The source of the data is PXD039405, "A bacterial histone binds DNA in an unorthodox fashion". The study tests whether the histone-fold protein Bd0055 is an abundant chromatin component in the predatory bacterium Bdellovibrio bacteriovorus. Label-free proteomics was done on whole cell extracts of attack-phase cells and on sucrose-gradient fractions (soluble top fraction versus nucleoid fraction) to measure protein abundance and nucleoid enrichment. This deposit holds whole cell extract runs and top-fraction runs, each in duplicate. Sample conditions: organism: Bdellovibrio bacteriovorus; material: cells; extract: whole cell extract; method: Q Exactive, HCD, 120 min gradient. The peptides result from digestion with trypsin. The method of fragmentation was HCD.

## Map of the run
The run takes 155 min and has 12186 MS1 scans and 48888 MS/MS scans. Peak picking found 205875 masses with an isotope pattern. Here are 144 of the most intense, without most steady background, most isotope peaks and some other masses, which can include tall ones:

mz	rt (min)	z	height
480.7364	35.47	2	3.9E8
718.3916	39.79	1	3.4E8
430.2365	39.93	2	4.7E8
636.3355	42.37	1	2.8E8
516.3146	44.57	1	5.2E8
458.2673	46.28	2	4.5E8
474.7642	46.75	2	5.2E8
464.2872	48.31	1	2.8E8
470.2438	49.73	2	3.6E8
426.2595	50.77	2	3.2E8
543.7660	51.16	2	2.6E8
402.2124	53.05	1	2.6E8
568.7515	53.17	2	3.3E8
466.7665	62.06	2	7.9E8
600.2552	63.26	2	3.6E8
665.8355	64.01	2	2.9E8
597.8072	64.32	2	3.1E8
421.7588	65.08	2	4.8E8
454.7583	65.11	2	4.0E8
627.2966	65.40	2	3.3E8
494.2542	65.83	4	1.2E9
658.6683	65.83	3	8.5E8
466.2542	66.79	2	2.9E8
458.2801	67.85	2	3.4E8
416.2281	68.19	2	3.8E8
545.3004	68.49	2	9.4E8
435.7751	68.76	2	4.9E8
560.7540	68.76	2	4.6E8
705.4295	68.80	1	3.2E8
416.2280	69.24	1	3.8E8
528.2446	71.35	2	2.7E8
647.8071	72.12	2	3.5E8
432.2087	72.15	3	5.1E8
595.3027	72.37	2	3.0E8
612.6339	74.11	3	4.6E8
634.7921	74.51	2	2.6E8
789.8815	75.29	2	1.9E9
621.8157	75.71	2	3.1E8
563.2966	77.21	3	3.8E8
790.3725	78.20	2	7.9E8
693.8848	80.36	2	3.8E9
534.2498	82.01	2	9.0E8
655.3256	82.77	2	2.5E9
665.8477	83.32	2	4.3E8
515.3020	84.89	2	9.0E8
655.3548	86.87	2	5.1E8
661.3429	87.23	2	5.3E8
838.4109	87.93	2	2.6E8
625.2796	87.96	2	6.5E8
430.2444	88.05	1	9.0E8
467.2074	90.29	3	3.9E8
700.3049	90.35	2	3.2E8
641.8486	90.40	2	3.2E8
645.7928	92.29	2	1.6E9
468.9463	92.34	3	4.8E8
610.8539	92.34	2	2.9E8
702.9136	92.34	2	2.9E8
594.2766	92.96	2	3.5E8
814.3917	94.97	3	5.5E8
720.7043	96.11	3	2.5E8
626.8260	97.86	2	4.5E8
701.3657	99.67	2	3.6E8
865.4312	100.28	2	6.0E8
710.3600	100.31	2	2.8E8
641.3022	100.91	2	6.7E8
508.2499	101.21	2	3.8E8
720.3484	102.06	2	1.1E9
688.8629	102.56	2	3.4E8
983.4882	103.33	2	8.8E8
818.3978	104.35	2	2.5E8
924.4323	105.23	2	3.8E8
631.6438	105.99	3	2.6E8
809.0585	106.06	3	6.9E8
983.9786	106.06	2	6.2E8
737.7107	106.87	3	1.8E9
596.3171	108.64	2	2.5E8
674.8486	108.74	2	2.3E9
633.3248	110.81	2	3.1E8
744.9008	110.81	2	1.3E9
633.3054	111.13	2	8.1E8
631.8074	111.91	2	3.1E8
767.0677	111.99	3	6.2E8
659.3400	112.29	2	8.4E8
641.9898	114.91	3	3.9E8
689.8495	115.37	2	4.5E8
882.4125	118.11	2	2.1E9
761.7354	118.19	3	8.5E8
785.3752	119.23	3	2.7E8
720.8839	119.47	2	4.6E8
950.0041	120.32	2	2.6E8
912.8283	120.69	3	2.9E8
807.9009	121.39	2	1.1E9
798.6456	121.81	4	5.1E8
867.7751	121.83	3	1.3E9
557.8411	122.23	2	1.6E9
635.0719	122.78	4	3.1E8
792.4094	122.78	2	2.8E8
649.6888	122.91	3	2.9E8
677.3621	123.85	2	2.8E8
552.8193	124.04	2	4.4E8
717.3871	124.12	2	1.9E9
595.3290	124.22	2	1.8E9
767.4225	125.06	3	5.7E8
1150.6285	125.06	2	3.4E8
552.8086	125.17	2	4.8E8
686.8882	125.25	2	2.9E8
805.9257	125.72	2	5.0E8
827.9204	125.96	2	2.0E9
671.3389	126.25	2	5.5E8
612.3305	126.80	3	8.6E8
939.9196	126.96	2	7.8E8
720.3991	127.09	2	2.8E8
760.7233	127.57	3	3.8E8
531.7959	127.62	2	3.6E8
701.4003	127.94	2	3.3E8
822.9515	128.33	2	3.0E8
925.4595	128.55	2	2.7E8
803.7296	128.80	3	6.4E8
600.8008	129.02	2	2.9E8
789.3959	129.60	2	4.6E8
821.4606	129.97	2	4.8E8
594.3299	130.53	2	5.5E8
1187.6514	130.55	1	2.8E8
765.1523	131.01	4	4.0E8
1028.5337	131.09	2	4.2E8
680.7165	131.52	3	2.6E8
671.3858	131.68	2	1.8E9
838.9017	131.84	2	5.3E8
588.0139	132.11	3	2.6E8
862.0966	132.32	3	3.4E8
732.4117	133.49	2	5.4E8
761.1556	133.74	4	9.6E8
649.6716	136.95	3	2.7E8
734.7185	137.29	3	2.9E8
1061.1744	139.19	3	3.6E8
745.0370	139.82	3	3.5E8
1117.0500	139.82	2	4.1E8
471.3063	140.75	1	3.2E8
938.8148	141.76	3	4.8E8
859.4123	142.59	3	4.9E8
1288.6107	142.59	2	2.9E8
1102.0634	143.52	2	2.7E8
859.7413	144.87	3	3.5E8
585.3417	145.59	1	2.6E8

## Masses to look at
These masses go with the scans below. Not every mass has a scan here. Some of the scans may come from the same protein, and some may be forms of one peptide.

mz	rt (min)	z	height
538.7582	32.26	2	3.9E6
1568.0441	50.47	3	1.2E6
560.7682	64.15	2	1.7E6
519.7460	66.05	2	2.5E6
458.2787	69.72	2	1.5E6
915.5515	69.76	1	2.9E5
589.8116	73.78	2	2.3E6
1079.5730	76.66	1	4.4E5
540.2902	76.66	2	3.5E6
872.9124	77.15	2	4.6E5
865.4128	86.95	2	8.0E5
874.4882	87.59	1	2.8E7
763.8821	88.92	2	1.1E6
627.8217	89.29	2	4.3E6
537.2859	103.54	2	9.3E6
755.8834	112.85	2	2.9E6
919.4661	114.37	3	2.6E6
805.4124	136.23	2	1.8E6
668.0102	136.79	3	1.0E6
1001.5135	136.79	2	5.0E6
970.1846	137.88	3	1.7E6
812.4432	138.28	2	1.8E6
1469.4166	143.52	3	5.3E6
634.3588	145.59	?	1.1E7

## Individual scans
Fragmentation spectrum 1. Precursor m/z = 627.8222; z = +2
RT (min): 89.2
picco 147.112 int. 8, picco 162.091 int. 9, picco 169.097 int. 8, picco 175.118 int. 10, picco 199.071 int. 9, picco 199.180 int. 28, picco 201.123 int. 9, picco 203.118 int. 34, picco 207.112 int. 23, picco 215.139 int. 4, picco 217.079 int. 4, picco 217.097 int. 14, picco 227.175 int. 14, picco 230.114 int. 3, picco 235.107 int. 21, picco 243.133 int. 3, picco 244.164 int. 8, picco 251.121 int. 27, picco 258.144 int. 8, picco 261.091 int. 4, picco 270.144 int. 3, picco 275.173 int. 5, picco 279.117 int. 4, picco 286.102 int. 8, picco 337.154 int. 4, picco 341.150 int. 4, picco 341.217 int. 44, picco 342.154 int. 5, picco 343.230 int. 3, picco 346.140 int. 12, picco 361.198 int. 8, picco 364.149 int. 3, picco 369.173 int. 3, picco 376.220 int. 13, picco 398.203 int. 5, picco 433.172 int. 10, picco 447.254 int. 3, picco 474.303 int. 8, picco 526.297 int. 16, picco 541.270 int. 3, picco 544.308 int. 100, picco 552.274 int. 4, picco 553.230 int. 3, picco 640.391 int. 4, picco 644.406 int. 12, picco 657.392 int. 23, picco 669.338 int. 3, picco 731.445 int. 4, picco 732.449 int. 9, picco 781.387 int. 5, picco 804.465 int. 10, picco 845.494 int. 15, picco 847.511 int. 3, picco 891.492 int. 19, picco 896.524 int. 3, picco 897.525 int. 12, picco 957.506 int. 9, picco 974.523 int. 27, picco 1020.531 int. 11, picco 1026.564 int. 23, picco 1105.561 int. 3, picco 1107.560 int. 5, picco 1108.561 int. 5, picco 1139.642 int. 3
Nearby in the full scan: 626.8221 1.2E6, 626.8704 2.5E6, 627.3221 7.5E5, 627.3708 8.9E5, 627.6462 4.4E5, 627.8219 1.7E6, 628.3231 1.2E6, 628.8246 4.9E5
Proposed sequence: FSESFIPATQK [99%]
Peaks accounted for: y1 = 147.112, internal PA = 169.097, a2 = 207.112, b2-H2O = 217.097, internal TQ = 230.114, b2 = 235.107, y2-NH3 = 258.144, internal PAT = 270.144, y2 = 275.173, b3-H2O = 346.140, b3 = 364.149, y3 = 376.220, internal PATQ = 398.203, b4-H2O = 433.172, y4 = 447.254, y5-H2O = 526.297, y5 = 544.308, y6 = 657.392, y7 = 804.465, y8 = 891.492, y9 = 1020.531, y10 = 1107.560, y10 isotope = 1108.561

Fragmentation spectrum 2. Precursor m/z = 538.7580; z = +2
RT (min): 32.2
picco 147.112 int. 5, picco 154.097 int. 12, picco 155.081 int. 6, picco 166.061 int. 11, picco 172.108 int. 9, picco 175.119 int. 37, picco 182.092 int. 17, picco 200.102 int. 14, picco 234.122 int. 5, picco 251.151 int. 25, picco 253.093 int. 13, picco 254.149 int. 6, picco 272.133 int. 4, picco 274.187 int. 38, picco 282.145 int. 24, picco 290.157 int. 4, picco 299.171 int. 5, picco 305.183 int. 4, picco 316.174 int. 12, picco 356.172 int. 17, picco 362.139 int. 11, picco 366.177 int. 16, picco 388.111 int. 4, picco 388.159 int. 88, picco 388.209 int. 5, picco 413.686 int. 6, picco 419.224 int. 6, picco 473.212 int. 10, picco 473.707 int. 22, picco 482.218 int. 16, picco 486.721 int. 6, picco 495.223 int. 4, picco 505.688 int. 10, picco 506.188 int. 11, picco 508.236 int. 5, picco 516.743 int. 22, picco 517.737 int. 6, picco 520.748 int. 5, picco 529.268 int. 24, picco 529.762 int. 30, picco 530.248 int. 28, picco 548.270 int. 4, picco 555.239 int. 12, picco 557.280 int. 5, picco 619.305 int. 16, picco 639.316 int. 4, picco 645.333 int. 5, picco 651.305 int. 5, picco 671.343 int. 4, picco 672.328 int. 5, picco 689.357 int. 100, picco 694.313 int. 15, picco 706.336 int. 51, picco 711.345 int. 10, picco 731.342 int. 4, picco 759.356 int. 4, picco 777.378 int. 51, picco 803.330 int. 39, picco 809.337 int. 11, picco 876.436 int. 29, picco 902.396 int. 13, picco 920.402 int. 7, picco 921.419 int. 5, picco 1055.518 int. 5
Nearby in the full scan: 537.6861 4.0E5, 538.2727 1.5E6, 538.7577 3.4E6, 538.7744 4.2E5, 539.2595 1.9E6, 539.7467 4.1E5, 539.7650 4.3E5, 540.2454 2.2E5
Proposed sequence: no confident match

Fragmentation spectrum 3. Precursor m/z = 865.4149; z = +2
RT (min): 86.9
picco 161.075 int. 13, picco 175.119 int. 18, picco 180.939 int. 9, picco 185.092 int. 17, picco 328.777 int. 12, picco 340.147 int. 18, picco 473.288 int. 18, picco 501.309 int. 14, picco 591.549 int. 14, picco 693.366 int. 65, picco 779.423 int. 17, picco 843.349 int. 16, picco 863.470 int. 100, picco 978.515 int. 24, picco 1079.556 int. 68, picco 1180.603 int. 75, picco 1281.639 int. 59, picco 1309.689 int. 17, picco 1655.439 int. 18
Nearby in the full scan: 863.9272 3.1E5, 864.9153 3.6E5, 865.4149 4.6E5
Proposed sequence: GMTGTTTTDGLGYGQIR picked at isotope +1 [99%]
Peaks accounted for: a2 = 161.075, y1 = 175.119, y4 = 473.288, y6 = 693.366, y8 = 863.470, y9 = 978.515, y10 = 1079.556, y11 = 1180.603, y12 = 1281.639

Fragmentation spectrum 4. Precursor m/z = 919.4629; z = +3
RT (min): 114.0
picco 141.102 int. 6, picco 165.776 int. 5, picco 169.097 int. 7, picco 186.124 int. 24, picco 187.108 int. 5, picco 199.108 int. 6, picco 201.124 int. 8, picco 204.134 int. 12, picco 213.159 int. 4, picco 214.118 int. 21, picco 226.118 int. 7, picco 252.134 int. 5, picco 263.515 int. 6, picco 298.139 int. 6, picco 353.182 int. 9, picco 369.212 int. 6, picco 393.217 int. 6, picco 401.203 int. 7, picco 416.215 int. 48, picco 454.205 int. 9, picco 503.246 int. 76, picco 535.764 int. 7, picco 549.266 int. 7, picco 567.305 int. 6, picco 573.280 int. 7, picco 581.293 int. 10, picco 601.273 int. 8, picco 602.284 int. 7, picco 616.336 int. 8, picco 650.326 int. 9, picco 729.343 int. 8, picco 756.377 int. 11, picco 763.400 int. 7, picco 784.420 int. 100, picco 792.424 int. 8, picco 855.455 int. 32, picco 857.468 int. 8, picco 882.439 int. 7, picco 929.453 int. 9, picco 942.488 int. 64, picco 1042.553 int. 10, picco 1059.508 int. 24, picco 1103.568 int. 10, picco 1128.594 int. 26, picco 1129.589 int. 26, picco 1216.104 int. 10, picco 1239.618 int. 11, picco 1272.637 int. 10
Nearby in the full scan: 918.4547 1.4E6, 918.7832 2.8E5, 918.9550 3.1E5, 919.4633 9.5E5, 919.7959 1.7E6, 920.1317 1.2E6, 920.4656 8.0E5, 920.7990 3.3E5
Proposed sequence: EVSPTATITPQNNFQSVSAPAISPDGK [90%]
Peaks accounted for: internal AP-CO = 141.102, internal AP = 169.097, y2-H2O = 186.124, y2-NH3 = 187.108, internal PT = 199.108, a2 = 201.124, y2 = 204.134, internal PQ = 226.118, b3-H2O = 298.139, internal PAIS = 369.212, y4 = 416.215, internal PQNN = 454.205, y5 = 503.246, internal PAISPD = 581.293, internal PQNNF = 601.273, y6 = 616.336, y8 = 784.420, y9 = 855.455, y10 = 942.488, y12 = 1128.594, y12 isotope = 1129.589, b12 = 1239.618

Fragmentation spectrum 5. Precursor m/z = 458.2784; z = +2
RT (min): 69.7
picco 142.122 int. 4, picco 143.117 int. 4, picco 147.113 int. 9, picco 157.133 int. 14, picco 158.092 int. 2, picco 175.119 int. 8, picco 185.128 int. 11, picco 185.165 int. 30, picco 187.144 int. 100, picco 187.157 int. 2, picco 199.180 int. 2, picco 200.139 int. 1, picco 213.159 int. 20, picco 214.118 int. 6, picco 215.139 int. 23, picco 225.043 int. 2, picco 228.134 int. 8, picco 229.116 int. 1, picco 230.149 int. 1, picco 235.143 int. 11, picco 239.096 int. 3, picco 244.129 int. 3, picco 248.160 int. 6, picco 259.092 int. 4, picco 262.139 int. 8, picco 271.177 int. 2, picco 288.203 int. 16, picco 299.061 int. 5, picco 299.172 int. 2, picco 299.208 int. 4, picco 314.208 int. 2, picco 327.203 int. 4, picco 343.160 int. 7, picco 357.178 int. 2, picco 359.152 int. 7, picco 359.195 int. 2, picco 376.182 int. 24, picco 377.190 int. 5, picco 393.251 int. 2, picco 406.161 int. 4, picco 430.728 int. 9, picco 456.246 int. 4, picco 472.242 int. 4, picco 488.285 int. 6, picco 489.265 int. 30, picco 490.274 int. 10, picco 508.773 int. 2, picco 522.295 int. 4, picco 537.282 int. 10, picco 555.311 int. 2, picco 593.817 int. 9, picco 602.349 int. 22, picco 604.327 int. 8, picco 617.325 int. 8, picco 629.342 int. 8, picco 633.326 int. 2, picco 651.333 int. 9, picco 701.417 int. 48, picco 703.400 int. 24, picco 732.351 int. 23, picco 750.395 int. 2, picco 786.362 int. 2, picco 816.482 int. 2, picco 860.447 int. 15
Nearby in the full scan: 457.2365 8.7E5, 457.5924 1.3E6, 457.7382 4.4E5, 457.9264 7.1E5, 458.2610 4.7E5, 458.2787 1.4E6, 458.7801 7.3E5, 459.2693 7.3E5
Proposed sequence: TIVIINDK [99%]
Peaks accounted for: y1 = 147.113, internal IV-CO = 185.165, a2 = 187.144, internal IN-CO = 200.139, internal IV = 213.159, b2 = 215.139, internal IN = 228.134, y2-H2O = 244.129, y2 = 262.139, b3 = 314.208, internal IND = 343.160, y3-NH3 = 359.152, y3 = 376.182, internal IIND = 456.246, y4-NH3 = 472.242, y4 = 489.265, y5 = 602.349, y6 = 701.417

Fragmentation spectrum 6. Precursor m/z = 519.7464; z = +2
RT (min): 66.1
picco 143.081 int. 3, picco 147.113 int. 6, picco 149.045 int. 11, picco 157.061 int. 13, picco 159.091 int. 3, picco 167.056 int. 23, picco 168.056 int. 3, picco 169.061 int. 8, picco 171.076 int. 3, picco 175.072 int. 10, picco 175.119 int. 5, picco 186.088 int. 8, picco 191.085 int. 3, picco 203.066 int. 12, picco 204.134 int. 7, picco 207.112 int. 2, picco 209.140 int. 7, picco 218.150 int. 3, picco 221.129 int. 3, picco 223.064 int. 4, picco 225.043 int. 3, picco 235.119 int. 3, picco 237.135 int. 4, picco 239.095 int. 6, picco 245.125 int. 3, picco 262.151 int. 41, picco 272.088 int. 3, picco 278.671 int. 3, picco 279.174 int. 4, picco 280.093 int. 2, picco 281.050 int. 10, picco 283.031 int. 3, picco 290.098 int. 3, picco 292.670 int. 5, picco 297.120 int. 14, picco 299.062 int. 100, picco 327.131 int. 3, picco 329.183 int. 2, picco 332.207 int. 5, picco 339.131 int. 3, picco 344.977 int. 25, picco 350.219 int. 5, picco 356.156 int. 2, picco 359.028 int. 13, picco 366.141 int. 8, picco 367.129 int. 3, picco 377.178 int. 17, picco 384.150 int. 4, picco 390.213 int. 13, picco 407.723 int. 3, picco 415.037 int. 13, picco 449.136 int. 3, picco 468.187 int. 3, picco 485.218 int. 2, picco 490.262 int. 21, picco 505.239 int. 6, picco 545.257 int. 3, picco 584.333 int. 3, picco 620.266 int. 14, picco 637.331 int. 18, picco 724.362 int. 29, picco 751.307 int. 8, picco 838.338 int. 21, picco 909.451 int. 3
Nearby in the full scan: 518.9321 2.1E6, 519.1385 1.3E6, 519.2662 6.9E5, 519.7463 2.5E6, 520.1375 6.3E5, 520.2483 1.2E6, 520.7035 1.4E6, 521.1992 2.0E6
Proposed sequence: EGQSFLDSR [99%]
Peaks accounted for: b2-H2O = 169.061, y1 = 175.119, y2-NH3 = 245.125, y2 = 262.151, b3-H2O = 297.120, y3 = 377.178, b4-H2O = 384.150, y4 = 490.262, y5 = 637.331, y6 = 724.362, y8 = 909.451

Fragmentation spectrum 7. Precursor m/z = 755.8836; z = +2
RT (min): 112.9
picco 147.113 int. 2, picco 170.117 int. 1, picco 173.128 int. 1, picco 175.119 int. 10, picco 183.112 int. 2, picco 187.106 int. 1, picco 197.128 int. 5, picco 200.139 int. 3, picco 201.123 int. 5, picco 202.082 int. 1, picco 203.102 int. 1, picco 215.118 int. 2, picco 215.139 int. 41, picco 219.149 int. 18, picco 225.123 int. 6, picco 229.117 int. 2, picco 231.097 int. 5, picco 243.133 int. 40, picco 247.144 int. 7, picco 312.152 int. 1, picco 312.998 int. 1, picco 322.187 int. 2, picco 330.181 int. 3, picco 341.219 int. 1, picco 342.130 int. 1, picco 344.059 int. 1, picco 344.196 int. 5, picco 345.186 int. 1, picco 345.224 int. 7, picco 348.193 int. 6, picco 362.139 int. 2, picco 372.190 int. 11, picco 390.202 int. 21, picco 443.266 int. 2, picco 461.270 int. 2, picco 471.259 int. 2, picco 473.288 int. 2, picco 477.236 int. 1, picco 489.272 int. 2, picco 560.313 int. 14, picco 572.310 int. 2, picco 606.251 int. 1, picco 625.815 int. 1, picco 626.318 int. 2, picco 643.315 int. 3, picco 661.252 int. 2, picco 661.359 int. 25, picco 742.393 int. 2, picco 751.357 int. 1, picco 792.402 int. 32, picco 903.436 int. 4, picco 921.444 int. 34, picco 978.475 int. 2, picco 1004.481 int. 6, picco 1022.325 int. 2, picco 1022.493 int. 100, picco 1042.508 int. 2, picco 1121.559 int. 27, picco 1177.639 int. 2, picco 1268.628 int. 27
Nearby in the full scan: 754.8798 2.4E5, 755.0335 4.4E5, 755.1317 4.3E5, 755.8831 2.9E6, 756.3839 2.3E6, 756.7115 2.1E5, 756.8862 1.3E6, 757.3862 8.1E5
Proposed sequence: EIFVTEMTSQGLR [99%]
Peaks accounted for: internal VT-CO = 173.128, y1 = 175.119, internal VT-H2O = 183.112, internal VT = 201.123, internal TE-CO = 203.102, a2 = 215.139, internal FV-CO = 219.149, b2-H2O = 225.123, internal TE = 231.097, b2 = 243.133, internal FV = 247.144, internal FVT-H2O = 330.181, y3 = 345.224, internal FVT = 348.193, internal TEM = 362.139, b3-H2O = 372.190, b3 = 390.202, b4-H2O = 471.259, internal FVTE = 477.236, b4 = 489.272, y5 = 560.313, b5-H2O = 572.310, y11-H2O++ = 625.815, y11-H2O++ isotope = 626.318, y6 = 661.359, y7 = 792.402, y8-H2O = 903.436, y8 = 921.444, y9-H2O = 1004.481, y9 = 1022.493, y10 = 1121.559, y11 = 1268.628

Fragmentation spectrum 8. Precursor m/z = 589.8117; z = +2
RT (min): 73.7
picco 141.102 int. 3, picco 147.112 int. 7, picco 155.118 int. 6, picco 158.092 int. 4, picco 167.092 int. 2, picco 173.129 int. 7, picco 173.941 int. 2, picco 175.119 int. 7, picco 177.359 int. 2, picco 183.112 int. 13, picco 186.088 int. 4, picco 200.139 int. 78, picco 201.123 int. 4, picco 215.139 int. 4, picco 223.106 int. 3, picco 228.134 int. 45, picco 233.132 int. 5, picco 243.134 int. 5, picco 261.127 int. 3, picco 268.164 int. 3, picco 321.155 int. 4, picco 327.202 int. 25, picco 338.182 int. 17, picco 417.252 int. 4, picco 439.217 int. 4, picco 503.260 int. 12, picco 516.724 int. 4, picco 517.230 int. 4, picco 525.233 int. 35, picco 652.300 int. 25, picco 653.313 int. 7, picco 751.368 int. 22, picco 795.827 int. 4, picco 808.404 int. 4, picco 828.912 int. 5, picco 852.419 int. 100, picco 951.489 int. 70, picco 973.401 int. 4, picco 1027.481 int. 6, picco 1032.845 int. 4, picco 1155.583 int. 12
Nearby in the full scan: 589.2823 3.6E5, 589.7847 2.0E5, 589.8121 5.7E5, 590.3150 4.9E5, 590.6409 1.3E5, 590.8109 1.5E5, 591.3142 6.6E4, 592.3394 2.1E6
Proposed sequence: NLVTVNAEYR [99%]
Peaks accounted for: y1-NH3 = 158.092, internal VT-CO = 173.129, y1 = 175.119, internal VT-H2O = 183.112, internal NA = 186.088, a2 = 200.139, internal VT = 201.123, b2 = 228.134, y2-NH3 = 321.155, b3 = 327.202, y2 = 338.182, y5 = 652.300, y6 = 751.368, y7 = 852.419, y8 = 951.489

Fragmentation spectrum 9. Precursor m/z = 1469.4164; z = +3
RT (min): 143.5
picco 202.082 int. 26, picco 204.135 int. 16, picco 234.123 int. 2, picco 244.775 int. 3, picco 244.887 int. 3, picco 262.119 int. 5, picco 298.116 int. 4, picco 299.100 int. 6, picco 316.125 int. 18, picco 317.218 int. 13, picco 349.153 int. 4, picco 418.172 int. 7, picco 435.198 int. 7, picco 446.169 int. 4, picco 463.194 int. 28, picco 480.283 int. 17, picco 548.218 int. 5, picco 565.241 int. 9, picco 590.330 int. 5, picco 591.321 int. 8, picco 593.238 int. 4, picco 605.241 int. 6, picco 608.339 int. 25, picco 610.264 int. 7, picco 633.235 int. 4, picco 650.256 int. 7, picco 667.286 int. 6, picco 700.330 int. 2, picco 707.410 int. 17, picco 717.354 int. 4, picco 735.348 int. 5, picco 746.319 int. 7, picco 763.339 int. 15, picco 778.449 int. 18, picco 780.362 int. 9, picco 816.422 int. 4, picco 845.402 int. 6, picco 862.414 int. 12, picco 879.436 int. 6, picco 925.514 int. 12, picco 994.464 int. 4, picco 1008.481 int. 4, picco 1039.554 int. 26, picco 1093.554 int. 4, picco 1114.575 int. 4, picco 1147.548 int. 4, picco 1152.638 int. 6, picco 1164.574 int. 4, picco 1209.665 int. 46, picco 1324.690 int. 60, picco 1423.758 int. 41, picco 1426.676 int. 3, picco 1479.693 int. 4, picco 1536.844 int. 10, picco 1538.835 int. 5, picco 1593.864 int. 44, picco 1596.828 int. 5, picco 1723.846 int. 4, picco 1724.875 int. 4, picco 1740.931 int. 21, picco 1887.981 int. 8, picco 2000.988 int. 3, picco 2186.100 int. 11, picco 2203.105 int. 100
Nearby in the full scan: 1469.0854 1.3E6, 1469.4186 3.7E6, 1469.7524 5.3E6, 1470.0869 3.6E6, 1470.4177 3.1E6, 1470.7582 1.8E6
Proposed sequence: no confident match

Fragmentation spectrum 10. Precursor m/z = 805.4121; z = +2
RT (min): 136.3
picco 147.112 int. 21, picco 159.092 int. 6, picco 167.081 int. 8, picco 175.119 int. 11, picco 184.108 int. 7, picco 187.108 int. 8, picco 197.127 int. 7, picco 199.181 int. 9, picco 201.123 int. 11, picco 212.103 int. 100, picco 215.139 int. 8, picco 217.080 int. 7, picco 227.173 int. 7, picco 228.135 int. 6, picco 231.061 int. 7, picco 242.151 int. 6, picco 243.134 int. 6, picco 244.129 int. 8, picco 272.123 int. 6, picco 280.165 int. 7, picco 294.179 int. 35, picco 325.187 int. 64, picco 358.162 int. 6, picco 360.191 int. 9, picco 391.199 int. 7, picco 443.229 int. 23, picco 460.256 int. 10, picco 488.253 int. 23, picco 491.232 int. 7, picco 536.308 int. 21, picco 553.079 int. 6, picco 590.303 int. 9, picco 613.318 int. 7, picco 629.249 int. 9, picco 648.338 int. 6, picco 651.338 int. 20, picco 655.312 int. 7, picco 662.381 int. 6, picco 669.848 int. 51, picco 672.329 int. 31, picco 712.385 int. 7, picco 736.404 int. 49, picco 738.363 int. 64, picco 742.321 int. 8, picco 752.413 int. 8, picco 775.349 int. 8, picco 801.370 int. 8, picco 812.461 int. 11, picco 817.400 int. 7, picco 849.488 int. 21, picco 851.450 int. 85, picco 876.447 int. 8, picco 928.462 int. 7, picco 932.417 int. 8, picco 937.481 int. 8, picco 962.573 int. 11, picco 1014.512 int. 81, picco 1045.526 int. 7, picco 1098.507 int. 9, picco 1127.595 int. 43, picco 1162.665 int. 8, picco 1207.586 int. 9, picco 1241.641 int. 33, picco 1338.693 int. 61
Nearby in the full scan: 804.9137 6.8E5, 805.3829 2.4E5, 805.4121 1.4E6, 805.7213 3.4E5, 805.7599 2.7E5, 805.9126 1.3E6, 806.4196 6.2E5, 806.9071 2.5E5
Proposed sequence: N[+0.9840]GVPNLYLSDLEFK [90%]
Peaks accounted for: y1 = 147.112, internal PN-CO = 184.108, internal VP = 197.127, internal LS = 201.123, internal PN = 212.103, internal LE-CO = 215.139, internal NL = 228.135, internal LE = 243.134, a3 = 244.129, b3 = 272.123, y2 = 294.179, internal PNL = 325.187, internal DLE = 358.162, internal NLY = 391.199, internal PNLY = 488.253, y4 = 536.308, y5 = 651.338, y11++ = 669.848, y6 = 738.363, y7 = 851.450, y8 = 1014.512, y9 = 1127.595, y10 = 1241.641, y11 = 1338.693

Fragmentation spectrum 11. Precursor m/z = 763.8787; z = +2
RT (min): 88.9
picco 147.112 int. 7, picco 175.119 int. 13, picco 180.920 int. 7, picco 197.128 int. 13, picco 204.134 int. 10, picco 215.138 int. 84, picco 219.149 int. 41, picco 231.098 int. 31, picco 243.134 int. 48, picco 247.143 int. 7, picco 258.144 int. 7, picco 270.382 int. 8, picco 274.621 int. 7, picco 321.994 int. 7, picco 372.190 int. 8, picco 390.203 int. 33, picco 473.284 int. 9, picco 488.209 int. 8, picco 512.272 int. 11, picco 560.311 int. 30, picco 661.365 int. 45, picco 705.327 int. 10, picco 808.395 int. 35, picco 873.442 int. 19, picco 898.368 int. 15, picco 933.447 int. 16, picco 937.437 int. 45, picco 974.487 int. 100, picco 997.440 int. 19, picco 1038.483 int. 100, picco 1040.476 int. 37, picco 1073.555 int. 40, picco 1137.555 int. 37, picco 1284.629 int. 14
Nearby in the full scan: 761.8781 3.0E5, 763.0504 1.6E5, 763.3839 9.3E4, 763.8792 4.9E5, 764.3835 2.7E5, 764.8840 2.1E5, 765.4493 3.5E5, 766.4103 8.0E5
Compared with scan 7, the neutral mass is about 15.99 Da heavier. The peaks in common include scan 7's b2, b3, y1, y5 and y6. Shifted by that mass: that scan's y7 to 808.395, y8 to 937.437, y9 to 1038.483, y10 to 1137.555, y11 to 1284.629.
Proposed sequence: EIFVTEM[+15.9949]TSQGLR [99%]
Peaks accounted for: y1 = 175.119, a2 = 215.138, internal FV-CO = 219.149, internal TE = 231.098, b2 = 243.134, internal FV = 247.143, b3-H2O = 372.190, b3 = 390.203, y4 = 473.284, y5 = 560.311, y6 = 661.365, y7 = 808.395, y8-CH4SO = 873.442, y8 = 937.437, y9-CH4SO = 974.487, y9 = 1038.483, y10-CH4SO = 1073.555, y10 = 1137.555, y11 = 1284.629

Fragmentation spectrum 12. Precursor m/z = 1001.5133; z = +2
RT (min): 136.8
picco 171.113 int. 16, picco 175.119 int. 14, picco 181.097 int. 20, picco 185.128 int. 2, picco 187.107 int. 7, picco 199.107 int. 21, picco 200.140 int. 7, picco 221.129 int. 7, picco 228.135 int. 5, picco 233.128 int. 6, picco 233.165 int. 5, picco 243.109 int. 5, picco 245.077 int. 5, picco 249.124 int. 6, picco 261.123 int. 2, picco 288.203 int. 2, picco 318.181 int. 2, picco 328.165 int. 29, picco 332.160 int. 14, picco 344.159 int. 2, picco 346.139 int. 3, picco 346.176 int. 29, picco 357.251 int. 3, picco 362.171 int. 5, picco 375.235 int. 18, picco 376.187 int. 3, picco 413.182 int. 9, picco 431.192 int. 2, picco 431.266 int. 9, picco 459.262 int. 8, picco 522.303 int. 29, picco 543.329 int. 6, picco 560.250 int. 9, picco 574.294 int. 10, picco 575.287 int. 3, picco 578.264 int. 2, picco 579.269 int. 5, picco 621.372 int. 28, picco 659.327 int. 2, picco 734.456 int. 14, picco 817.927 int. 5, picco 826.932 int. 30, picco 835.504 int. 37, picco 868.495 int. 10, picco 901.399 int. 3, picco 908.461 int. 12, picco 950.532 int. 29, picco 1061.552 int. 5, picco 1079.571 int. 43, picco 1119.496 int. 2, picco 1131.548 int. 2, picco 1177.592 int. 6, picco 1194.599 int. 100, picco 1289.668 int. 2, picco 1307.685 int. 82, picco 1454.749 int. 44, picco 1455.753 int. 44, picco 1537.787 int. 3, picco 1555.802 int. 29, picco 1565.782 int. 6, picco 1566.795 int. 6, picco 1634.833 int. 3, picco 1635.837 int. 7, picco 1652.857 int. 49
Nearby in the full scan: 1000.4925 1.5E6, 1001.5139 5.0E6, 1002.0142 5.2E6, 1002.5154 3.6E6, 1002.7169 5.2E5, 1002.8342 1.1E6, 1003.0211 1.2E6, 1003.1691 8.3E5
Proposed sequence: VSYPTFLDEDTIVFSLR [99%]
Peaks accounted for: internal PT-CO = 171.113, y1 = 175.119, internal PT-H2O = 181.097, b2 = 187.107, internal PT = 199.107, internal TF-CO = 221.129, internal YP-CO = 233.128, internal DE = 245.077, internal TF = 249.124, internal YP = 261.123, y2 = 288.203, internal PTF-H2O = 328.165, b3-H2O = 332.160, internal YPT-H2O = 344.159, internal PTF = 346.176, internal YPT = 362.171, y3 = 375.235, internal FLD = 376.187, internal PTFL = 459.262, y4 = 522.303, y5 = 621.372, y6 = 734.456, y14-H2O++ = 817.927, y14++ = 826.932, y7 = 835.504, y15++ = 908.461, y8 = 950.532, y9 = 1079.571, y10 = 1194.599, y11-H2O = 1289.668, y11 = 1307.685, y12 = 1454.749, y12 isotope = 1455.753, y13-H2O = 1537.787, y13 = 1555.802, y14-H2O = 1634.833, y14-NH3 = 1635.837, y14 = 1652.857

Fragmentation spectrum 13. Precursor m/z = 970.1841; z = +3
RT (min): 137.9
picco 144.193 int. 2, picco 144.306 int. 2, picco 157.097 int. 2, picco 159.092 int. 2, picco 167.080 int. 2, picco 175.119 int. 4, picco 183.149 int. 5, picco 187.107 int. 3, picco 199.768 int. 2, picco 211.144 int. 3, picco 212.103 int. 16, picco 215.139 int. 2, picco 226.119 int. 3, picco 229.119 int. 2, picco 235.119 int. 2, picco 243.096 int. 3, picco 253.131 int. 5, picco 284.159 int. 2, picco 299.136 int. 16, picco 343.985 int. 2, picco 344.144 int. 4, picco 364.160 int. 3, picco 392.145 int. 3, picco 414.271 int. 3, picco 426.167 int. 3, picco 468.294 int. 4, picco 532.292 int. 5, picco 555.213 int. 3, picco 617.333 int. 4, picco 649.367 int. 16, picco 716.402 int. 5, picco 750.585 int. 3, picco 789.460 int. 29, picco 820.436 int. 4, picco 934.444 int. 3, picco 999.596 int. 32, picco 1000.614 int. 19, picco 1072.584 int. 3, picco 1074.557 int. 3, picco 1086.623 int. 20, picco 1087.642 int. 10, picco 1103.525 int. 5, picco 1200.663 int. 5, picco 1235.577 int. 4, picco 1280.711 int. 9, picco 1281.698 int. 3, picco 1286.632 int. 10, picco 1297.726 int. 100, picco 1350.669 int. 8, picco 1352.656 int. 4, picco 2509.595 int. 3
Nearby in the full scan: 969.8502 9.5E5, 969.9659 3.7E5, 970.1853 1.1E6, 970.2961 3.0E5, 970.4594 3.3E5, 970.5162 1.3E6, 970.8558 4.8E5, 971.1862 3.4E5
Proposed sequence: VSPIYGVSTESMVFIPNSPLPQYILR picked at isotope +1 [90%]
Peaks accounted for: internal GV = 157.097, y1 = 175.119, internal PI-CO = 183.149, b2 = 187.107, internal PI = 211.144, internal PN = 212.103, internal PQ = 226.119, b3 = 284.159, internal PNS = 299.136, b6 = 617.333, y11++ = 649.367, b7 = 716.402, y6 = 789.460, y8 = 999.596, y9 = 1086.623, y10 = 1200.663, y11-NH3 = 1280.711, y11 = 1297.726, b13 = 1350.669

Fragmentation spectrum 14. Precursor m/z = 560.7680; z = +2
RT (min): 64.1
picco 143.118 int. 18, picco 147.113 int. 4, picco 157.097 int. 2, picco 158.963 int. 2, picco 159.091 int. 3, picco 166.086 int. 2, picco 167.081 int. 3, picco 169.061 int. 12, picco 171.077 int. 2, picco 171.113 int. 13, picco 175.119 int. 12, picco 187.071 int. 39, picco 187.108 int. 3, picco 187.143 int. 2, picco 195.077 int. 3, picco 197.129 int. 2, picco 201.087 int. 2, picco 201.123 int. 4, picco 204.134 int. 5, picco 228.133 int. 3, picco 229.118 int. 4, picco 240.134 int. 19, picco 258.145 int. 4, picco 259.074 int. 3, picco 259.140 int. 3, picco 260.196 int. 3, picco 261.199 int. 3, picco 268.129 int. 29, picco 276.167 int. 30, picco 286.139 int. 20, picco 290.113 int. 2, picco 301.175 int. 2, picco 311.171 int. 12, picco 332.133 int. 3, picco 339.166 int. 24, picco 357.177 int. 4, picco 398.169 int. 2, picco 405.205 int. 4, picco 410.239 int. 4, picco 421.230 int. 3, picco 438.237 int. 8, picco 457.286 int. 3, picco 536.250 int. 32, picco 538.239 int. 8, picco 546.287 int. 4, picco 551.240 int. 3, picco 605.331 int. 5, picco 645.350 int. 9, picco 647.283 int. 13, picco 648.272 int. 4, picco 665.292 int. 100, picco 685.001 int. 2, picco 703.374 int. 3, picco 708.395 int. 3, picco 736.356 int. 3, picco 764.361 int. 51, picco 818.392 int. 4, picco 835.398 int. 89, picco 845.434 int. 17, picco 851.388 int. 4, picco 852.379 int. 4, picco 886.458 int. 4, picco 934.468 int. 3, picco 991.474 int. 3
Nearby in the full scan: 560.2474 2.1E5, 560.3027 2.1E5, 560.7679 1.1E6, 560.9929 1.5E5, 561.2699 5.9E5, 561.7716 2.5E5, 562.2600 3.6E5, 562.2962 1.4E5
Proposed sequence: EGVAVEMETR [99%]
Peaks accounted for: internal VA-CO = 143.118, internal GV = 157.097, b2-H2O = 169.061, internal VA = 171.113, y1 = 175.119, b2 = 187.071, internal VE-CO = 201.123, internal GVA = 228.133, internal VE = 229.118, a3 = 258.145, y2-NH3 = 259.140, b3-H2O = 268.129, y2 = 276.167, b3 = 286.139, b4-H2O = 339.166, b4 = 357.177, y3 = 405.205, b5-H2O = 438.237, y4 = 536.250, y5-H2O = 647.283, y5-NH3 = 648.272, y5 = 665.292, y6 = 764.361, y7 = 835.398, y8 = 934.468

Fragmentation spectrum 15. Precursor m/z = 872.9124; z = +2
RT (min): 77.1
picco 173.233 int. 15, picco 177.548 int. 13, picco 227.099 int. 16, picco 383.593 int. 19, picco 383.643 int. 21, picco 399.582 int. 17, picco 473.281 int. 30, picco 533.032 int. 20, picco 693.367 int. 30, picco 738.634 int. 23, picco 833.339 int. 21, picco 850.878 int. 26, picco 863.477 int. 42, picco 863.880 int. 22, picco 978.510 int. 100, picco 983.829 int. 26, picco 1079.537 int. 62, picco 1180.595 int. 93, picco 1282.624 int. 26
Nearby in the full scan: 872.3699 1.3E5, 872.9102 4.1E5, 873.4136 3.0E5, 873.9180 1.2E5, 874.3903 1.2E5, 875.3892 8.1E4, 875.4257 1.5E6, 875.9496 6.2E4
Proposed sequence: GM[+15.9949]TGTTTTDGLGYGQIR [90%]
Peaks accounted for: y4 = 473.281, y6 = 693.367, y8 = 863.477, y9 = 978.510, y10 = 1079.537, y11 = 1180.595

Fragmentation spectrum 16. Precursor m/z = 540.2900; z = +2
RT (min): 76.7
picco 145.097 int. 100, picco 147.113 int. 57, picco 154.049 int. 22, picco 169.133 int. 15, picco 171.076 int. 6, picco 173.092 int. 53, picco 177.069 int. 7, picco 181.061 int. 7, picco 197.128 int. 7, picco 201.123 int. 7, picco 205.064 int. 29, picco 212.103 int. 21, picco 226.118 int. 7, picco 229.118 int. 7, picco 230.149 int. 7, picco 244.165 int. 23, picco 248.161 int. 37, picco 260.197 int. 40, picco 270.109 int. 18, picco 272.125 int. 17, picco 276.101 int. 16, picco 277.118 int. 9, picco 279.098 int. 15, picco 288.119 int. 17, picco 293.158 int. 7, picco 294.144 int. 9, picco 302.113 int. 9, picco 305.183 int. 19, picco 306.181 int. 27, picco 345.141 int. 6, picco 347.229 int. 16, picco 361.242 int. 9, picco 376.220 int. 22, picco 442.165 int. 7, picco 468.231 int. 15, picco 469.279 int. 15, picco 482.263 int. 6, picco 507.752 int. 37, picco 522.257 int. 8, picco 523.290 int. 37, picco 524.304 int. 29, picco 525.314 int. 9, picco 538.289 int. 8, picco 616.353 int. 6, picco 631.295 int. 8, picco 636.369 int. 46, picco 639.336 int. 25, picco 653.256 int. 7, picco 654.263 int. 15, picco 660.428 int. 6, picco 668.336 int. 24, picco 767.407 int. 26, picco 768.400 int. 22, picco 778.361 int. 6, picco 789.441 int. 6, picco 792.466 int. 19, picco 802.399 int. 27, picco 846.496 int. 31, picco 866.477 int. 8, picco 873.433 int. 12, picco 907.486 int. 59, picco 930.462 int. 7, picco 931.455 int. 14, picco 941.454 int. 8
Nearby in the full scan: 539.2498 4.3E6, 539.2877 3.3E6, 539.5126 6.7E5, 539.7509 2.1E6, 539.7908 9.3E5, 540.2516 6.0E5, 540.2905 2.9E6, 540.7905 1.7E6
Proposed sequence: TADGVIFASAK [99%]
Peaks accounted for: a2 = 145.097, y1 = 147.113, b2 = 173.092, y2-NH3 = 201.123, b3-H2O = 270.109, internal DGV = 272.125, b3 = 288.119, y3 = 305.183, b4 = 345.141, y4 = 376.220, y5 = 523.290, y6 = 636.369, y8 = 792.466, y9 = 907.486

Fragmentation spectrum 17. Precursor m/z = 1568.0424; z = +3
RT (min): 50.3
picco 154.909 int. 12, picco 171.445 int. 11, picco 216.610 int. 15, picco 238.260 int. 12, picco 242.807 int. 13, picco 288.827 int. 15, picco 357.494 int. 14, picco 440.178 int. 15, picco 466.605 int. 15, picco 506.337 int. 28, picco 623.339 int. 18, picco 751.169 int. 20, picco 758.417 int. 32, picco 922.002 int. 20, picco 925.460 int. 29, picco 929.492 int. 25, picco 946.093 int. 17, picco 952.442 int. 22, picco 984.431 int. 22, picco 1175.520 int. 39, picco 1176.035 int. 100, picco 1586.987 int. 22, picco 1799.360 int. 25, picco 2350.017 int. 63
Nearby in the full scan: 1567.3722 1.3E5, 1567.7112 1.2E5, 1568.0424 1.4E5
Proposed sequence: unassigned

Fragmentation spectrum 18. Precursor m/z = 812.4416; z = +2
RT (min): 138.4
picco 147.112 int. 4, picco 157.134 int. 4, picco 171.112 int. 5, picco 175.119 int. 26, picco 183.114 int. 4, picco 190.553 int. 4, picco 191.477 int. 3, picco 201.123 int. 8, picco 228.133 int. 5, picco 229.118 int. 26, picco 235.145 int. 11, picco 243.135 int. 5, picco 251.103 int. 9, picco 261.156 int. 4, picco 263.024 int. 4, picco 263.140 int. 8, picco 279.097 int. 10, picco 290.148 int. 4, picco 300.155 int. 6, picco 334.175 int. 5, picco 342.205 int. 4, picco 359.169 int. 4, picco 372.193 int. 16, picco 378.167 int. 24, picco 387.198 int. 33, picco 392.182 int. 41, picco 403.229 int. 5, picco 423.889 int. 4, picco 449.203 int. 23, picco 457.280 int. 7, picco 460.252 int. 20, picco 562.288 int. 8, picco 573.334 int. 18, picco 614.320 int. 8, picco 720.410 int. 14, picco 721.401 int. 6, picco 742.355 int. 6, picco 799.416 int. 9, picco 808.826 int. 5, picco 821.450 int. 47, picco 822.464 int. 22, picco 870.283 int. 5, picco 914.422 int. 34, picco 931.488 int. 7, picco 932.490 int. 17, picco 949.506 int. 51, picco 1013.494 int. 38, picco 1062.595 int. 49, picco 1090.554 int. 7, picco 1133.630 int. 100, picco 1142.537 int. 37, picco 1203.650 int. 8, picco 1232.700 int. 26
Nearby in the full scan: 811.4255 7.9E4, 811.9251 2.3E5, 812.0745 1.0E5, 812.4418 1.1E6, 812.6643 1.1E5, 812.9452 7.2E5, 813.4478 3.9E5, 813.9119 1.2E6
Proposed sequence: IDYVALQTFLGLDR [99%]
Peaks accounted for: internal VA = 171.112, y1 = 175.119, a2 = 201.123, b2 = 229.118, internal YV-CO = 235.145, internal DY-CO = 251.103, internal YV = 263.140, internal DY = 279.097, y2 = 290.148, internal YVA = 334.175, internal DYV = 378.167, b3 = 392.182, y3 = 403.229, internal DYVA = 449.203, y4 = 460.252, b5 = 562.288, y5 = 573.334, y6 = 720.410, y7 = 821.450, y8-NH3 = 932.490, y8 = 949.506, y9 = 1062.595, y10 = 1133.630, b11-H2O = 1203.650, y11 = 1232.700

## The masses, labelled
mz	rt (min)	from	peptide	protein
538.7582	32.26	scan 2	unlabelled	-
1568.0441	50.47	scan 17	unlabelled	-
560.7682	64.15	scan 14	EGVAVEMETR	TolB protein (Q6MQ52)
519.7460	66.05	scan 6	EGQSFLDSR	TolB protein (Q6MQ52)
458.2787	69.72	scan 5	TIVIINDK	TolB protein (Q6MQ52)
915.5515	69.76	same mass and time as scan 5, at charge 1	TIVIINDK	TolB protein (Q6MQ52)
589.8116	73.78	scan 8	NLVTVNAEYR	TolB protein (Q6MQ52)
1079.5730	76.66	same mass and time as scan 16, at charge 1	TADGVIFASAK	TolB protein (Q6MQ52)
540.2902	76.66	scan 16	TADGVIFASAK	TolB protein (Q6MQ52)
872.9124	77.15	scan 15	GM[+15.9949]TGTTTTDGLGYGQIR	Lipoprotein (Q6MN61)
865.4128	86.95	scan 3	GMTGTTTTDGLGYGQIR picked at isotope +1	Lipoprotein (Q6MN61)
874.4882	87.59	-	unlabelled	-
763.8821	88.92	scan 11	EIFVTEM[+15.9949]TSQGLR	TolB protein (Q6MQ52)
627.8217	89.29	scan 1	FSESFIPATQK	TolB protein (Q6MQ52)
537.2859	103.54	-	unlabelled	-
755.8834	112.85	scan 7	EIFVTEMTSQGLR	TolB protein (Q6MQ52)
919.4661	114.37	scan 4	EVSPTATITPQNNFQSVSAPAISPDGK	TolB protein (Q6MQ52)
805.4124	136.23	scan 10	N[+0.9840]GVPNLYLSDLEFK	TolB protein (Q6MQ52)
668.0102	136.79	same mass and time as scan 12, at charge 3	VSYPTFLDEDTIVFSLR	TolB protein (Q6MQ52)
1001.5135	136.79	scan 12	VSYPTFLDEDTIVFSLR	TolB protein (Q6MQ52)
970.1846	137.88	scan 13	VSPIYGVSTESMVFIPNSPLPQYILR picked at isotope +1	TolB protein (Q6MQ52)
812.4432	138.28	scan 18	IDYVALQTFLGLDR	Lipoprotein (Q6MN61)
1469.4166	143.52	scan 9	unlabelled	-
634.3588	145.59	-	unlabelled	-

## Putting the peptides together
- Scans 1, 4, 5, 6, 7, 8, 10, 11, 12, 13, 14 and 16: 11 peptides of TolB protein (Bd0632, Q6MQ52). These scans cover residues 81-88, 168-177, 294-320, 343-351, 359-369, 474-490, 524-548, 571-583, 839-864 and 875-884 of its 984 residues.
- Scans 3, 15 and 18: 2 peptides of Lipoprotein (Bd1400, Q6MN61). These scans cover residues 39-52 and 123-139 of its 179 residues.